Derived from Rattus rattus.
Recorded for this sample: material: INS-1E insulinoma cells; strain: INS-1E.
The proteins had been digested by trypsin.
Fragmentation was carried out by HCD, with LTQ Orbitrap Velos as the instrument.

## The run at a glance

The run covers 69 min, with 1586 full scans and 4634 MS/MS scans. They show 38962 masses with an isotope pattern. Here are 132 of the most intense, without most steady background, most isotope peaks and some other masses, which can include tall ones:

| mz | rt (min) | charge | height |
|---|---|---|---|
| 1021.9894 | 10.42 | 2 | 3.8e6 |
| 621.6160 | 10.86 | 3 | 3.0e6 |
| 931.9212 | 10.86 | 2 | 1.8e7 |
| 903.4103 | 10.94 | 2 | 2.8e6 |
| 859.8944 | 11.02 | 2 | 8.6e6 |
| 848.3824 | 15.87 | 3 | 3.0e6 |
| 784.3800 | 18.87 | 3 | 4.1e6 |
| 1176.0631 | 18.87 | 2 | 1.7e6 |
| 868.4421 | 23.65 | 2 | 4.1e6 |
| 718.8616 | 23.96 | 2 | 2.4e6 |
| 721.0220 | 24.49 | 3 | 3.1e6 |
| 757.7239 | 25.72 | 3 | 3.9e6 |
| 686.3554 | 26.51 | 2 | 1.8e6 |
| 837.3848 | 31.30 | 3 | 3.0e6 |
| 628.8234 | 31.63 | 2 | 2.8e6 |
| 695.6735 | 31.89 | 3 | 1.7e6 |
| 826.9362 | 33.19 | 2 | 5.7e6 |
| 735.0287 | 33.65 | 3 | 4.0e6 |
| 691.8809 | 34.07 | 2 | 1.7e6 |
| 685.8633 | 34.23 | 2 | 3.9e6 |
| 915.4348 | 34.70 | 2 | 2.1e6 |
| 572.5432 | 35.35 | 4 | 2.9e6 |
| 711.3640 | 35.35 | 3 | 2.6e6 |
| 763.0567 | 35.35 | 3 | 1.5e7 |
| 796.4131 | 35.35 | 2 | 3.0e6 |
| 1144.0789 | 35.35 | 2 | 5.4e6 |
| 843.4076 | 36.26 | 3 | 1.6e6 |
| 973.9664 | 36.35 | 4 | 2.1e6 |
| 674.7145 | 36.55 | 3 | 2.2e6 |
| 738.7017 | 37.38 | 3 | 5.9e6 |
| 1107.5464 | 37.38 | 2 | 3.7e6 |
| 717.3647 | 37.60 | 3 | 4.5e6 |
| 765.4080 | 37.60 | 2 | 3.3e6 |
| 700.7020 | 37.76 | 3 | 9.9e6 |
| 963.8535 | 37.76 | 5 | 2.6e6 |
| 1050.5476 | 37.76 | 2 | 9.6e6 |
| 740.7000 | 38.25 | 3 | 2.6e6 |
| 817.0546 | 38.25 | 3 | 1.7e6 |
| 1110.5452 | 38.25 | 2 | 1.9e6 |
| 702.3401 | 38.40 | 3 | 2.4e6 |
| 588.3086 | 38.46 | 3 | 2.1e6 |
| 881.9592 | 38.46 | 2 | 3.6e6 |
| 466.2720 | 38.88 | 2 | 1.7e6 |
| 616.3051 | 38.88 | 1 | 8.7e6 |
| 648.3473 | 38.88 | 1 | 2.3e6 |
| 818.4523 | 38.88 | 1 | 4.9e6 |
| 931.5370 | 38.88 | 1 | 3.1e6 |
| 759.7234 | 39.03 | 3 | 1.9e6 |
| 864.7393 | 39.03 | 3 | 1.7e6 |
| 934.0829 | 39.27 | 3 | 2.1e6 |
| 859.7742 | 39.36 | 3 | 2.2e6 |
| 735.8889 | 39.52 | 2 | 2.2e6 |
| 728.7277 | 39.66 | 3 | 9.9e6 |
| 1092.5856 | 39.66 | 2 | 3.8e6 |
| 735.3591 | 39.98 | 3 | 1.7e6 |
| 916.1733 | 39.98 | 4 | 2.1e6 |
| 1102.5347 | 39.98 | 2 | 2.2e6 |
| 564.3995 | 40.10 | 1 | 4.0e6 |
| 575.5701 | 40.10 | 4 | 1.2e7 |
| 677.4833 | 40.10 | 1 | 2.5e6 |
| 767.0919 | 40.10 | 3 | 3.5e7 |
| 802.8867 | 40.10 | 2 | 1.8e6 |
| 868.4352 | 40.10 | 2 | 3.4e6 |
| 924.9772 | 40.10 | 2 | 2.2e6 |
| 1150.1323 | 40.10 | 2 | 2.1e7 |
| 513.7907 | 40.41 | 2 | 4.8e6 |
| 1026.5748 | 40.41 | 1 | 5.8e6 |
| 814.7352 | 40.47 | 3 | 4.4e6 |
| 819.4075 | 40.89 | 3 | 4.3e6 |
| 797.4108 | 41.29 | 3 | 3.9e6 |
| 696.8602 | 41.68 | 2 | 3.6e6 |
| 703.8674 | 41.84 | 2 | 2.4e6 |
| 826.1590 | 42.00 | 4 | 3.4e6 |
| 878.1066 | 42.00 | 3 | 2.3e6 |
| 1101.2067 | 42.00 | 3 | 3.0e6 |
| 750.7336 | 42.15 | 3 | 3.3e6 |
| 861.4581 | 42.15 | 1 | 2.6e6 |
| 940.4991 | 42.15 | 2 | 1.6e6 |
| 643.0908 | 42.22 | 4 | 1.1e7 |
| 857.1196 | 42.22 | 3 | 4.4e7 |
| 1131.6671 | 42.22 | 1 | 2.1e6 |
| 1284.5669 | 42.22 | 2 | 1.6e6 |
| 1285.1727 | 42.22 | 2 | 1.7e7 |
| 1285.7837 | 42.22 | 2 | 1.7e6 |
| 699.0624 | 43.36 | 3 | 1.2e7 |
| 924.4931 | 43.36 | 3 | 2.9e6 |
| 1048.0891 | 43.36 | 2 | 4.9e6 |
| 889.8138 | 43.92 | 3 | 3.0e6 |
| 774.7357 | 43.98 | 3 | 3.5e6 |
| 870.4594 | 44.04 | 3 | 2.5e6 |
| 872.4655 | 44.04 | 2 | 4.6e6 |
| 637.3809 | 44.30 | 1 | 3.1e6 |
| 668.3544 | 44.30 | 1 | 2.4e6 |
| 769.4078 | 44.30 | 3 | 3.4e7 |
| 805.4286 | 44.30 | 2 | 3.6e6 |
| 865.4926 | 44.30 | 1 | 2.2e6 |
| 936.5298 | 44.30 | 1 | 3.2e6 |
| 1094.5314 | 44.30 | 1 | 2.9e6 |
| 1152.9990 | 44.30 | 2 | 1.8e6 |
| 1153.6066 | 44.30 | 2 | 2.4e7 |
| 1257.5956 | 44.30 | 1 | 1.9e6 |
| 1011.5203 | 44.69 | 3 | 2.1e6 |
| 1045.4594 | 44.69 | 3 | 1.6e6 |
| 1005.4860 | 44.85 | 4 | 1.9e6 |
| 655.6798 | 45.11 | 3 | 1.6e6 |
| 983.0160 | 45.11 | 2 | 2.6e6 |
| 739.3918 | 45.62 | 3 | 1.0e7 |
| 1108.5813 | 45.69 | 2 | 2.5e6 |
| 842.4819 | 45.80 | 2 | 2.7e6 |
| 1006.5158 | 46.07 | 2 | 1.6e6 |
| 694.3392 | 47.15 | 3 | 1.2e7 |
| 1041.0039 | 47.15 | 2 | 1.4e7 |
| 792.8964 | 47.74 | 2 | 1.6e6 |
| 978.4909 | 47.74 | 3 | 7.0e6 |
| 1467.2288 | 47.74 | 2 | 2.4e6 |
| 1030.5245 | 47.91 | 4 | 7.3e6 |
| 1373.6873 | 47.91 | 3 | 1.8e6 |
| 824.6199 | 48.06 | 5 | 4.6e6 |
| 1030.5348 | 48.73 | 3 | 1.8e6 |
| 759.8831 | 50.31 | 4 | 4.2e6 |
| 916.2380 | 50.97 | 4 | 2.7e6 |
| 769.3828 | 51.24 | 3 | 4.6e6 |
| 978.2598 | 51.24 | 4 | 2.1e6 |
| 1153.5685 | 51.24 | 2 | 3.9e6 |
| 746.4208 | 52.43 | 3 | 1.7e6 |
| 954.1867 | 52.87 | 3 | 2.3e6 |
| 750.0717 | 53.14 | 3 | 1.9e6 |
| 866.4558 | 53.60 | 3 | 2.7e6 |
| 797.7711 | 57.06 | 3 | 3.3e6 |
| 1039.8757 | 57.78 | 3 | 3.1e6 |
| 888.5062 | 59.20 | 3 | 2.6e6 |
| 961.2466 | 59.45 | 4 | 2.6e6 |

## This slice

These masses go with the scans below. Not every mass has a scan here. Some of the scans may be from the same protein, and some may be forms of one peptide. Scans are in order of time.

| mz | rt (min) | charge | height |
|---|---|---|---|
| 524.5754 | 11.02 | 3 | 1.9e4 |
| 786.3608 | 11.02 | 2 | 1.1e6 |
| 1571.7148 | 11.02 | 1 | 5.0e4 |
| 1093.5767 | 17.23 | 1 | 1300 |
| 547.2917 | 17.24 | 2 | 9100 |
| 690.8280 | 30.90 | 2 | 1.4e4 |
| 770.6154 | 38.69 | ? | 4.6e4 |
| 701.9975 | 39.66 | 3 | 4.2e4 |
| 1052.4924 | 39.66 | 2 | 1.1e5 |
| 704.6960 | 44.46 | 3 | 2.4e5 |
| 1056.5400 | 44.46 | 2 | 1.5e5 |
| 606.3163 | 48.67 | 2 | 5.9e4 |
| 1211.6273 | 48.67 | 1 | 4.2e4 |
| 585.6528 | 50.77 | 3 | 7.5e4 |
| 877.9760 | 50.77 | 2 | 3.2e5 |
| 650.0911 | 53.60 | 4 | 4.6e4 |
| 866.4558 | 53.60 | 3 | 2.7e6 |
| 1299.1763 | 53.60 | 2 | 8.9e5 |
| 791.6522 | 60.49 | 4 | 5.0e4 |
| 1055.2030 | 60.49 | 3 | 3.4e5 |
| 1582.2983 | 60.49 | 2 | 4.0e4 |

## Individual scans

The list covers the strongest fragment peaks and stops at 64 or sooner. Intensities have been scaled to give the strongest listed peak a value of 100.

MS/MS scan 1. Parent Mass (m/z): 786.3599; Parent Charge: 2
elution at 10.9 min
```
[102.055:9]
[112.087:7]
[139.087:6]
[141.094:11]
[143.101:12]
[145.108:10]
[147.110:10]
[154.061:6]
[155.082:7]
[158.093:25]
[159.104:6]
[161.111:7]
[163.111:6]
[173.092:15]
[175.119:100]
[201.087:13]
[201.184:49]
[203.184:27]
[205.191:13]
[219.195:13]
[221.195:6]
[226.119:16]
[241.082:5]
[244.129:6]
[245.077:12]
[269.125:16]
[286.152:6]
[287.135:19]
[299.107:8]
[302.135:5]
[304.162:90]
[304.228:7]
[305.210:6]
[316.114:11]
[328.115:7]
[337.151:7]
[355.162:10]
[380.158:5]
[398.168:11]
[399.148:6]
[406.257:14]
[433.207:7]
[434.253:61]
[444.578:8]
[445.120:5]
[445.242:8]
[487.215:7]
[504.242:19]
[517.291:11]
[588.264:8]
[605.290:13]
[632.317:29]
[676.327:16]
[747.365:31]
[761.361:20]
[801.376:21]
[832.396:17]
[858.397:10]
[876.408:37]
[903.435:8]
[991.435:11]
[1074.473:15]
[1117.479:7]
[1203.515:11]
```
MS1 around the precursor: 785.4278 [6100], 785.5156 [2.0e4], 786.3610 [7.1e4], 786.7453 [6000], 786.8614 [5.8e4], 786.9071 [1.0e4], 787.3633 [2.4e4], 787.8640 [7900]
Plausible peptides: {"(itraq8)-EM(ox)DEAATAEER": 0.99}
Assigned peaks: 102.055 imm. E, 112.087 imm. R-NH3, 155.082 internal AT-H2O, 158.093 y1-NH3, 173.092 internal AT, 175.119 y1, 201.087 internal EA, 226.119 internal AAT-H2O, 244.129 internal AAT, 245.077 internal DE, 286.152 y2-H2O, 287.135 y2-NH3, 302.135 internal TAE, 304.162 y2, 305.210 intact tag, 316.114 internal DEA, 406.257 a1, 433.207 y3, 434.253 b1, 487.215 y4-NH3, 504.242 y4, 517.291 b2-CH4SO, 588.264 y5-NH3, 605.290 y5, 632.317 b3-CH4SO, 676.327 y6, 747.365 y7, 761.361 b4-CH4SO, 832.396 b5-CH4SO, 858.397 y8-H2O, 876.408 y8, 903.435 b6-CH4SO, 991.435 y9, 1074.473 y10-CH4SO

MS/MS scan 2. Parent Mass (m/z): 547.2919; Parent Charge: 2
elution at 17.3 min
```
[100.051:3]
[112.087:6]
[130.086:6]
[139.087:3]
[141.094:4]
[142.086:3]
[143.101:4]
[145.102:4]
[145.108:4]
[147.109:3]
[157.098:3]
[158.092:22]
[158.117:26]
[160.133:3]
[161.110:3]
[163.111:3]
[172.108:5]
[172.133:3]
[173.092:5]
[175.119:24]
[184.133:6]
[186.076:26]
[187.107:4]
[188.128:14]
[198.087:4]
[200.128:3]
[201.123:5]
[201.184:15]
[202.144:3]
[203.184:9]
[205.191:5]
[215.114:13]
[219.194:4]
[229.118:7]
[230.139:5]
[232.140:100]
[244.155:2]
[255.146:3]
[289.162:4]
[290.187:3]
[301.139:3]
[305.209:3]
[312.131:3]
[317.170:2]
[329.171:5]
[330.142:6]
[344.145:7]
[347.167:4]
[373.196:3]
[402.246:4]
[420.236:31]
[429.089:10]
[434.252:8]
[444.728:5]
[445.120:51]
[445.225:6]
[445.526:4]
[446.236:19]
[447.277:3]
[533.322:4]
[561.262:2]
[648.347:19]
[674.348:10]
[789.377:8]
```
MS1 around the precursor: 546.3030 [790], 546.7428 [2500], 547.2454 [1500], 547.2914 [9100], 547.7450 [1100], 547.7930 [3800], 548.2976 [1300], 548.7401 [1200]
Plausible peptides: {"(itraq8)-DLDVDGR": 0.95}
Assigned peaks: 112.087 imm. R-NH3, 158.092 y1-NH3, 175.119 y1, 201.123 internal LD-CO, 215.114 y2-NH3, 229.118 internal LD, 232.140 y2, 305.209 intact tag, 330.142 y3-NH3, 347.167 y3, 420.236 b1, 446.236 y4, 533.322 b2, 561.262 y5, 648.347 b3, 674.348 y6

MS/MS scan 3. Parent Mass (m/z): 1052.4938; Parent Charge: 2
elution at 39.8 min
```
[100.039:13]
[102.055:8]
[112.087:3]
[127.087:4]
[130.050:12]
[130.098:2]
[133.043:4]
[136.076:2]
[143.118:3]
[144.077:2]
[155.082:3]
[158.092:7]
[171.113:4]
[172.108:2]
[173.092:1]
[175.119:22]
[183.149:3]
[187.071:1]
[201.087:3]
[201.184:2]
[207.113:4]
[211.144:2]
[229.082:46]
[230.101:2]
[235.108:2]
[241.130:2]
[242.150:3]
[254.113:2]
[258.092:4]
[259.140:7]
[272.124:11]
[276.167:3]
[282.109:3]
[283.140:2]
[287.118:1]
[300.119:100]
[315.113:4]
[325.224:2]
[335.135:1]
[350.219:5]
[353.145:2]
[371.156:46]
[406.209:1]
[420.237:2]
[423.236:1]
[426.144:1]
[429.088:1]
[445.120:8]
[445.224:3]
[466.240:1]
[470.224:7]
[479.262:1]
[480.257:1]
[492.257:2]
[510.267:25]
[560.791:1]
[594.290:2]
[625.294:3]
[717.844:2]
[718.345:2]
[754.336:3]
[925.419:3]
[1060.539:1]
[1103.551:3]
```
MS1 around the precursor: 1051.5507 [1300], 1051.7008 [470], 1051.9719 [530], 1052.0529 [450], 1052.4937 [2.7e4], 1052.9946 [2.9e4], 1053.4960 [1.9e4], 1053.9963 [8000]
Plausible peptides: {"(ac)-GEAAVAEGPC(cam)PLREDSFTR": 0.99}
Assigned peaks: 100.039 b1, 102.055 imm. E, 112.087 imm. R-NH3, 127.087 internal GP-CO, 133.043 imm. C(cam), 143.118 internal AV-CO, 155.082 internal GP, 158.092 y1-NH3, 171.113 internal AV, 175.119 y1, 183.149 internal PL-CO, 187.071 internal EG, 201.087 a2, 207.113 internal SF-CO, 211.144 internal PL, 229.082 b2, 235.108 internal SF, 242.150 internal AAV, 258.092 internal PC(cam), 259.140 y2-NH3, 272.124 a3, 276.167 y2, 282.109 b3-H2O, 300.119 b3, 315.113 internal GPC(cam), 353.145 b4-H2O, 371.156 b4, 406.209 y3-NH3, 423.236 y3, 470.224 b5, 492.257 y4-H2O, 510.267 y4, 560.791 y9++, 625.294 y5, 717.844 y12++, 718.345 y12++ isotope, 754.336 y6, 1103.551 y9-NH3

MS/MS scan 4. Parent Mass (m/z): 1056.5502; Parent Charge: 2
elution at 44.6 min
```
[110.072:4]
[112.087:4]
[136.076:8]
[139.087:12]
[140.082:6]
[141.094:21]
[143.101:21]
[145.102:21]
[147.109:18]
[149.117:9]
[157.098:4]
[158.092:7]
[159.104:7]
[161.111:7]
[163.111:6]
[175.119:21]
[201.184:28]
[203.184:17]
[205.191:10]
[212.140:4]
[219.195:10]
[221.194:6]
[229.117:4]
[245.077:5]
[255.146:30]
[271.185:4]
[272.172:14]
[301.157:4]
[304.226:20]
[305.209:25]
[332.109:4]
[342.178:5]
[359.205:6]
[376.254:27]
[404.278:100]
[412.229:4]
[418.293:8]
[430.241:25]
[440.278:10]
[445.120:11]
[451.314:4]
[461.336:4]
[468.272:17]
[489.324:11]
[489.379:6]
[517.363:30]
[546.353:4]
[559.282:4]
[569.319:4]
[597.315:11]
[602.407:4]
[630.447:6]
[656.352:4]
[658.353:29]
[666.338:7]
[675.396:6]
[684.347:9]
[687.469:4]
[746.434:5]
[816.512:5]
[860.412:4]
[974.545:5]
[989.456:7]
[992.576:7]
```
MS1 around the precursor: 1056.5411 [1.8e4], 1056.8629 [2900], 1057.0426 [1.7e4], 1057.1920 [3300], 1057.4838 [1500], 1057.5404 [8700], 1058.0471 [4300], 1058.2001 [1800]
Plausible peptides: {"(itraq8)-VLLGFSSDESDVEASPR": 0.90}
Assigned peaks: 112.087 imm. R-NH3, 158.092 y1-NH3, 175.119 y1, 229.117 internal VE, 245.077 internal DE, 255.146 y2-NH3, 272.172 y2, 305.209 intact tag, 332.109 internal SDE, 342.178 y3-NH3, 359.205 y3, 404.278 b1, 412.229 y4-H2O, 430.241 y4, 517.363 b2, 559.282 y5, 630.447 b3, 658.353 y6, 687.469 b4, 860.412 y8, 989.456 y9

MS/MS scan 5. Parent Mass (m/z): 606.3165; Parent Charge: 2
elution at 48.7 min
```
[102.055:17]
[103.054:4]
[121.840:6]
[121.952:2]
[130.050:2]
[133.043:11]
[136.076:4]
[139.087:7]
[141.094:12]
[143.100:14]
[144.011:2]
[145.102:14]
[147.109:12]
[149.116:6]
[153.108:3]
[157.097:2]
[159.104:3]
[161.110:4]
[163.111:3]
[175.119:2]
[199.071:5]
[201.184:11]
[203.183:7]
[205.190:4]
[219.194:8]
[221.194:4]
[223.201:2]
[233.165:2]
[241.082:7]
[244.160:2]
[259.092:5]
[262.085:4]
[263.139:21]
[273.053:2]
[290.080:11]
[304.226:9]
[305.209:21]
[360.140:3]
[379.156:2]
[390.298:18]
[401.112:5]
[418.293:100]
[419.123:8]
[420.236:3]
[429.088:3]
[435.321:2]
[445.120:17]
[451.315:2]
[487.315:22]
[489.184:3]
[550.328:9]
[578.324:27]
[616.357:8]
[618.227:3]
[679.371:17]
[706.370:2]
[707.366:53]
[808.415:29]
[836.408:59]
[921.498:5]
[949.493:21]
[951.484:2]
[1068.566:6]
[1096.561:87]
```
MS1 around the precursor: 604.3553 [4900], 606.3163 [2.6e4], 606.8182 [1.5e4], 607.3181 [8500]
Plausible peptides: {"(itraq8)-IC(cam)EELFP": 0.99}
Assigned peaks: 102.055 imm. E, 133.043 imm. C(cam), 241.082 internal EE-H2O, 259.092 internal EE, 262.085 internal C(cam)E-CO, 263.139 y2, 290.080 internal C(cam)E, 305.209 intact tag, 390.298 a1, 401.112 internal C(cam)EE-H2O, 418.293 b1, 419.123 internal C(cam)EE, 550.328 a2, 578.324 b2, 679.371 a3, 707.366 b3, 808.415 a4, 836.408 b4, 921.498 a5, 949.493 b5, 1068.566 a6, 1096.561 b6

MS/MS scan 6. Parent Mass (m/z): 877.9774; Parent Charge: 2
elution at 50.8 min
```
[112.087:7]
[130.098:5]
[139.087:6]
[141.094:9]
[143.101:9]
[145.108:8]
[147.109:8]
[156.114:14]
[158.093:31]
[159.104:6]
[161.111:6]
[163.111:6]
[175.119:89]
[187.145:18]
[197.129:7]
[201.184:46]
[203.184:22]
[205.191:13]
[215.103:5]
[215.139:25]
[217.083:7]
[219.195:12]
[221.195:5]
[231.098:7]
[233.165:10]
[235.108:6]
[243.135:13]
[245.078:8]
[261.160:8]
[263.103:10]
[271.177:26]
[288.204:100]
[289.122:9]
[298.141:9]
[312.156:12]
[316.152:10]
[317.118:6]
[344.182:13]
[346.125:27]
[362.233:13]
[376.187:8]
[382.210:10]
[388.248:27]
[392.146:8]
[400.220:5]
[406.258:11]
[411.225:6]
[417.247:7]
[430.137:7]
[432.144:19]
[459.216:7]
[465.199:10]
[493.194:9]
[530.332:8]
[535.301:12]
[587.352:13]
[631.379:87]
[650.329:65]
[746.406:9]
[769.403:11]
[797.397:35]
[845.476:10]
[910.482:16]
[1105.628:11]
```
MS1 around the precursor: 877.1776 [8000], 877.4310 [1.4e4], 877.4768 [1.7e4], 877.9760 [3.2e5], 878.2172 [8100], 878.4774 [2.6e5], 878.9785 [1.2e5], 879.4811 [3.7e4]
Plausible peptides: {"(itraq8)-TEDFIVDTLELR": 0.99}
Assigned peaks: 112.087 imm. R-NH3, 158.093 y1-NH3, 175.119 y1, 187.145 internal TL-CO, 197.129 internal TL-H2O, 215.103 internal VD, 215.139 internal TL, 217.083 internal DT, 233.165 internal FI-CO, 235.108 internal DF-CO, 243.135 internal LE, 245.078 internal ED, 261.160 internal FI, 263.103 internal DF, 271.177 y2-NH3, 288.204 y2, 298.141 internal VDT-H2O, 316.152 internal VDT, 344.182 internal TLE, 376.187 internal DFI, 392.146 internal EDF, 400.220 y3-NH3, 406.258 b1, 417.247 y3, 459.216 internal DTLE, 530.332 y4, 535.301 b2, 631.379 y5, 650.329 b3, 746.406 y6, 769.403 a4, 797.397 b4, 845.476 y7, 910.482 b5, 1105.628 y9

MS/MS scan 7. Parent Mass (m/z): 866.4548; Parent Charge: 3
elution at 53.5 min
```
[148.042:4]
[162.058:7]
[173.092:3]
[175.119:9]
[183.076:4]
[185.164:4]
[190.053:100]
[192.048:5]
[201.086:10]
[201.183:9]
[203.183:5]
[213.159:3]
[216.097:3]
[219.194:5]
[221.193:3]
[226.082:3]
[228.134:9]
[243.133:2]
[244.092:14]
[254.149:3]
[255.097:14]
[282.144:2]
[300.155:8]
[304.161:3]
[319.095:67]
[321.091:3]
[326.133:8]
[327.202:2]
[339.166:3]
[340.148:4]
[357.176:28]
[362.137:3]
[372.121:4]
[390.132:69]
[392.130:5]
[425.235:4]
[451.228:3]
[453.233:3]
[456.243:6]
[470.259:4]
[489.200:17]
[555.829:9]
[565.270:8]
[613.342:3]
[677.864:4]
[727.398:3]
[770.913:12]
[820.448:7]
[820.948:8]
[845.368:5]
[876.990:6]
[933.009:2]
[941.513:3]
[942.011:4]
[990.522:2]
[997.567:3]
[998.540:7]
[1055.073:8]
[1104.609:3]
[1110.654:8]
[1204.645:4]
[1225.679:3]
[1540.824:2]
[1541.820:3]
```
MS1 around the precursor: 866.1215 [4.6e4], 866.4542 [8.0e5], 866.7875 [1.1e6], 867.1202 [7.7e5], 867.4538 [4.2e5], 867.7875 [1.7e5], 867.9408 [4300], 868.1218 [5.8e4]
Plausible peptides: {"(ac)-M(ox)EAVLNELVSVEDLK(itraq8)NFER": 0.99}
Assigned peaks: 162.058 a1, 173.092 internal EA-CO, 175.119 y1, 183.076 internal EA-H2O, 185.164 internal VL-CO, 190.053 b1, 201.086 internal EA, 213.159 internal VL, 216.097 internal NE-CO, 226.082 internal NE-H2O, 228.134 internal LN, 243.133 internal EL, 244.092 internal NE, 255.097 b2-CH4SO, 282.144 internal EAV-H2O, 300.155 internal EAV, 304.161 y2, 319.095 b2, 326.133 b3-CH4SO, 327.202 internal VLN, 339.166 internal LNE-H2O, 357.176 internal LNE, 362.137 a3, 372.121 b3-H2O, 390.132 b3, 451.228 y3, 456.243 internal VLNE, 470.259 internal LNEL, 489.200 b4, 555.829 y6++, 565.270 y4, 613.342 y7++, 677.864 y8++, 727.398 y9++, 770.913 y10++, 820.448 y11++, 820.948 y11++ isotope, 845.368 b7, 876.990 y12++, 941.513 y13++, 942.011 y13++ isotope, 997.567 y5, 998.540 y14++, 1055.073 y15++, 1104.609 y16++, 1110.654 y6, 1204.645 y18++, 1225.679 y7, 1540.824 y10, 1541.820 y10 isotope

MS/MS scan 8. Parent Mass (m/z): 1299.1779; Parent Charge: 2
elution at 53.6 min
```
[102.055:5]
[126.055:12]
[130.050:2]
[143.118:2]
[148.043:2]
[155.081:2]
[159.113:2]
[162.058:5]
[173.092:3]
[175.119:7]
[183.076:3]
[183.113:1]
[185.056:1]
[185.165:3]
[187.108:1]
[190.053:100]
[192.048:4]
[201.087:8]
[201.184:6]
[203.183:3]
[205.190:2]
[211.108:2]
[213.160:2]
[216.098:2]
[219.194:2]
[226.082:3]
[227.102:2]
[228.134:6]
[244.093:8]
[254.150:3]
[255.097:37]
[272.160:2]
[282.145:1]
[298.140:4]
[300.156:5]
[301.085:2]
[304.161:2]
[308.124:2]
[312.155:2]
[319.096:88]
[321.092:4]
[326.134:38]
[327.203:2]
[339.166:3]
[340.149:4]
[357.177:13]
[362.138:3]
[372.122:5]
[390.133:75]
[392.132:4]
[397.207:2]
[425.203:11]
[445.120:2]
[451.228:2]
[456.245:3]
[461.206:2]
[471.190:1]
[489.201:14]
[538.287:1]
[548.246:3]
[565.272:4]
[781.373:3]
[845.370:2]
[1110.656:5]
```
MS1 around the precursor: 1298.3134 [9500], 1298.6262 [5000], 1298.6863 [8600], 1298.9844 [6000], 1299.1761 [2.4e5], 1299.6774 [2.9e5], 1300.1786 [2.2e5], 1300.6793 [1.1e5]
Same neutral mass as scan 7, at another charge and at about the same time. Recurring here: scan 7's b3, b4, b7, y1, y2, y3, y4 and y6.
Plausible peptides: {"(ac)-M(ox)EAVLNELVSVEDLK(itraq8)NFER": 0.99}
Assigned peaks: 102.055 imm. E, 159.113 internal VS-CO, 162.058 a1, 173.092 internal EA-CO, 175.119 y1, 183.076 internal EA-H2O, 185.165 internal VL-CO, 187.108 internal VS, 190.053 b1, 201.087 internal EA, 213.160 internal VL, 216.098 internal NE-CO, 226.082 internal NE-H2O, 228.134 internal LN, 244.093 internal NE, 255.097 b2-CH4SO, 282.145 internal EAV-H2O, 300.156 internal EAV, 301.085 b2-H2O, 304.161 y2, 319.096 b2, 326.134 b3-CH4SO, 327.203 internal VLN, 339.166 internal LNE-H2O, 357.177 internal LNE, 362.138 a3, 372.122 b3-H2O, 390.133 b3, 425.203 b4-CH4SO, 451.228 y3, 456.245 internal VLNE, 461.206 a4, 471.190 b4-H2O, 489.201 b4, 538.287 b5-CH4SO, 548.246 y4-NH3, 565.272 y4, 781.373 b7-CH4SO, 845.370 b7, 1110.656 y6

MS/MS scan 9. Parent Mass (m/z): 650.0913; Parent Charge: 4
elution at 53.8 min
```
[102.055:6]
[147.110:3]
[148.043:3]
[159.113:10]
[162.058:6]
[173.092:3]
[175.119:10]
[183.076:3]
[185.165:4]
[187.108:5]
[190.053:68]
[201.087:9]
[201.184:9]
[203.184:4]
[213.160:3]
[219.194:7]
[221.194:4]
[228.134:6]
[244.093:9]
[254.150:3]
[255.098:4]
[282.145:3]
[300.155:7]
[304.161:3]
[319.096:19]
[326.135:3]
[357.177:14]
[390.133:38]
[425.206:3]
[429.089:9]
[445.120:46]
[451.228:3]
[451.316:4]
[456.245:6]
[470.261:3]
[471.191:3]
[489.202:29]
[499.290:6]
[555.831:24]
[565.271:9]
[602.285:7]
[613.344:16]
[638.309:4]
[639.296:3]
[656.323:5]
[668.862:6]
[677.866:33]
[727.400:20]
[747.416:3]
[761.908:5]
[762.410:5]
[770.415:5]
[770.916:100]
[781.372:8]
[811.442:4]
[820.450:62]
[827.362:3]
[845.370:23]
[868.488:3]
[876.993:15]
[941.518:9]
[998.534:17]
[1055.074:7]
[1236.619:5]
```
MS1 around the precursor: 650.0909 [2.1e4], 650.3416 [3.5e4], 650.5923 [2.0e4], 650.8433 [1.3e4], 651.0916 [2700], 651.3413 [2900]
Same neutral mass as scan 8, in a different charge state and at about the same time. Recurring here: scan 8's b2, b3, b4, b7, y1, y2, y3 and y4.
Plausible peptides: {"(ac)-M(ox)EAVLNELVSVEDLK(itraq8)NFER": 0.99}
Assigned peaks: 102.055 imm. E, 159.113 internal VS-CO, 162.058 a1, 173.092 internal EA-CO, 175.119 y1, 183.076 internal EA-H2O, 185.165 internal VL-CO, 187.108 internal VS, 190.053 b1, 201.087 internal EA, 213.160 internal VL, 228.134 internal LN, 244.093 internal NE, 255.098 b2-CH4SO, 282.145 internal EAV-H2O, 300.155 internal EAV, 304.161 y2, 319.096 b2, 326.135 b3-CH4SO, 357.177 internal LNE, 390.133 b3, 425.206 b4-CH4SO, 451.228 y3, 456.245 internal VLNE, 470.261 internal LNEL, 471.191 b4-H2O, 489.202 b4, 499.290 y5++, 555.831 y6++, 565.271 y4, 602.285 b5, 613.344 y7++, 668.862 y8-H2O++, 677.866 y8++, 727.400 y9++, 761.908 y10-H2O++, 762.410 y10-NH3++, 770.916 y10++, 781.372 b7-CH4SO, 811.442 y11-H2O++, 820.450 y11++, 827.362 b7-H2O, 845.370 b7, 876.993 y12++, 941.518 y13++, 998.534 y14++, 1055.074 y15++

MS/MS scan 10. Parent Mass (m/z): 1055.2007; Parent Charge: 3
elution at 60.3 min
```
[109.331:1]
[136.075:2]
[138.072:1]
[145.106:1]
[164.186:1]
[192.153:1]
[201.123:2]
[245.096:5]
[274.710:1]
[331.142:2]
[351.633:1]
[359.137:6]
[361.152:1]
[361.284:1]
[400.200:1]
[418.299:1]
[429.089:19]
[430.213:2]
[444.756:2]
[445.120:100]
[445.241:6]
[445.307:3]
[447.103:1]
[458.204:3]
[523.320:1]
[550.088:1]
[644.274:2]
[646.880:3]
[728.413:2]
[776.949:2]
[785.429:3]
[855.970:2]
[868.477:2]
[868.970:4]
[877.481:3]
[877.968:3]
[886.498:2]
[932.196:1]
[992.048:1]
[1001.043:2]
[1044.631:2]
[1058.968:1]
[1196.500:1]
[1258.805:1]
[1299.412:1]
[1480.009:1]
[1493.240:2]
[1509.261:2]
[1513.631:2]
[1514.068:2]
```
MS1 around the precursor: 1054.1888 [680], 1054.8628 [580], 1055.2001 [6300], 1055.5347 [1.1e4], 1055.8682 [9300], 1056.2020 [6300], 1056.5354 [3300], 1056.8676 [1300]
Plausible peptides: {"(itraq8)-ILRDIETFYNTTVEEM(ox)PM(ox)NVADLI": 0.90}
Assigned peaks: 136.075 imm. Y, 418.299 b1, 646.880 b8++, 728.413 b9++, 785.429 b10++, 877.481 b12-H2O++, 877.968 b12-NH3++, 886.498 b12++, 992.048 b14-NH3++, 1044.631 b6

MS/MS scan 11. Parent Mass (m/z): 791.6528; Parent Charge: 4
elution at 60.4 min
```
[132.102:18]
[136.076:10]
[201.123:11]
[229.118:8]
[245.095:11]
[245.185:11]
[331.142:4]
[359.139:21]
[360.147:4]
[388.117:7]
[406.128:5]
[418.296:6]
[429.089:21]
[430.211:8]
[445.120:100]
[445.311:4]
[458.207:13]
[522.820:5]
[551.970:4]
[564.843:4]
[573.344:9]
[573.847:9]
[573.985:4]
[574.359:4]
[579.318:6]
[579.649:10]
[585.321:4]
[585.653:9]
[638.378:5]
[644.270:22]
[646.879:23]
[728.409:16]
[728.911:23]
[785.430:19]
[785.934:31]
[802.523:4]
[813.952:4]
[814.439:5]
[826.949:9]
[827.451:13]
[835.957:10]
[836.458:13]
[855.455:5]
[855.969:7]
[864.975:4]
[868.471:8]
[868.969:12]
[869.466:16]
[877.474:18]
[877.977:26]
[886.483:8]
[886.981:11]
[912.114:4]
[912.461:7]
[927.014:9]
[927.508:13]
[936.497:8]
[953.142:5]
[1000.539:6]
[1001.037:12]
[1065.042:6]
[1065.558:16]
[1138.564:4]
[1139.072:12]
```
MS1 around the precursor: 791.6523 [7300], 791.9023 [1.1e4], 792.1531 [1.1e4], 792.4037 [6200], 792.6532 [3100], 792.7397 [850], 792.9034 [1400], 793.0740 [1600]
Same neutral mass as scan 10, at another charge and at about the same time. Recurring here: scan 10's b1, b8++, b9++, b10++ and b12++.
Plausible peptides: {"(itraq8)-ILRDIETFYNTTVEEM(ox)PM(ox)NVADLI": 0.99}
Assigned peaks: 132.102 y1, 136.076 imm. Y, 245.185 y2, 359.139 internal PM(ox)N, 360.147 internal PM(ox)N isotope, 388.117 internal EEM(ox)-H2O, 406.128 internal EEM(ox), 418.296 b1, 458.207 internal PM(ox)NV, 522.820 b6++, 573.344 b7++, 573.847 b7++ isotope, 574.359 b7++ 2nd isotope, 644.270 internal PM(ox)NVAD, 646.879 b8++, 728.409 b9++, 728.911 b9++ isotope, 785.430 b10++, 785.934 b10++ isotope, 826.949 b11-H2O++, 827.451 b11-NH3++, 835.957 b11++, 836.458 b11++ isotope, 877.474 b12-H2O++, 877.977 b12-H2O++ isotope, 886.483 b12++, 886.981 b12++ isotope, 927.014 b13-H2O++, 927.508 b13-NH3++, 1000.539 b14++, 1001.037 b14++ isotope, 1138.564 b16++

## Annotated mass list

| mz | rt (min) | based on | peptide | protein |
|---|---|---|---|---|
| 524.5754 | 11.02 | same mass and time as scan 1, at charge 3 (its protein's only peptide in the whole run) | (itraq8)-EM(ox)DEAATAEER | Eif4g1 (rests on one peptide) |
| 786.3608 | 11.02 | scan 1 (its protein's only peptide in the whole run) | (itraq8)-EM(ox)DEAATAEER | Eif4g1 (rests on one peptide) |
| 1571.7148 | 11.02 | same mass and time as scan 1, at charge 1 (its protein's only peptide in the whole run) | (itraq8)-EM(ox)DEAATAEER | Eif4g1 (rests on one peptide) |
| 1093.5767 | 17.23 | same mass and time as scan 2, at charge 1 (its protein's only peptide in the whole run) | (itraq8)-DLDVDGR | Pctp (rests on one peptide) |
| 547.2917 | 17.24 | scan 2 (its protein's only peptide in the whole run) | (itraq8)-DLDVDGR | Pctp (rests on one peptide) |
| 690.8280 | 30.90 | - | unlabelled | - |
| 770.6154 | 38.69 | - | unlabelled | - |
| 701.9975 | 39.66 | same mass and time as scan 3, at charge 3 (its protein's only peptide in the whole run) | (ac)-GEAAVAEGPC(cam)PLREDSFTR | Kptn (rests on one peptide) |
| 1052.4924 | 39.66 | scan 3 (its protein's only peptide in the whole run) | (ac)-GEAAVAEGPC(cam)PLREDSFTR | Kptn (rests on one peptide) |
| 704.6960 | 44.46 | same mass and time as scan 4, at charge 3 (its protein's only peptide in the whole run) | (itraq8)-VLLGFSSDESDVEASPR | Lemd3 (rests on one peptide) |
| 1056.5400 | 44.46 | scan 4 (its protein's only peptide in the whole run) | (itraq8)-VLLGFSSDESDVEASPR | Lemd3 (rests on one peptide) |
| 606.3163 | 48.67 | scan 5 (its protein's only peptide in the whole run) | (itraq8)-IC(cam)EELFP | Pmm2 (rests on one peptide) |
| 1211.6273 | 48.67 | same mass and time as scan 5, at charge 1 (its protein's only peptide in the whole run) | (itraq8)-IC(cam)EELFP | Pmm2 (rests on one peptide) |
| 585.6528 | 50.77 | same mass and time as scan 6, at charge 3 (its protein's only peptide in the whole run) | (itraq8)-TEDFIVDTLELR | Exosc10 (rests on one peptide) |
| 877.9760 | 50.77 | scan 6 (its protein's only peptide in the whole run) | (itraq8)-TEDFIVDTLELR | Exosc10 (rests on one peptide) |
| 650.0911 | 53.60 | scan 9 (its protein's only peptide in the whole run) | (ac)-M(ox)EAVLNELVSVEDLK(itraq8)NFER | Fis1 (rests on one peptide) |
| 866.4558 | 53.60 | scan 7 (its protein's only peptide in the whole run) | (ac)-M(ox)EAVLNELVSVEDLK(itraq8)NFER | Fis1 (rests on one peptide) |
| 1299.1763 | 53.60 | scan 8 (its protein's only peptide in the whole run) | (ac)-M(ox)EAVLNELVSVEDLK(itraq8)NFER | Fis1 (rests on one peptide) |
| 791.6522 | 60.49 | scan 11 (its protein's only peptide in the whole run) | (itraq8)-ILRDIETFYNTTVEEM(ox)PM(ox)NVADLI | Eif4a2 (rests on one peptide) |
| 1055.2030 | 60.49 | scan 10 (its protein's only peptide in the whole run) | (itraq8)-ILRDIETFYNTTVEEM(ox)PM(ox)NVADLI | Eif4a2 (rests on one peptide) |
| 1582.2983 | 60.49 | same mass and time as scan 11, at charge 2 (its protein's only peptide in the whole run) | (itraq8)-ILRDIETFYNTTVEEM(ox)PM(ox)NVADLI | Eif4a2 (rests on one peptide) |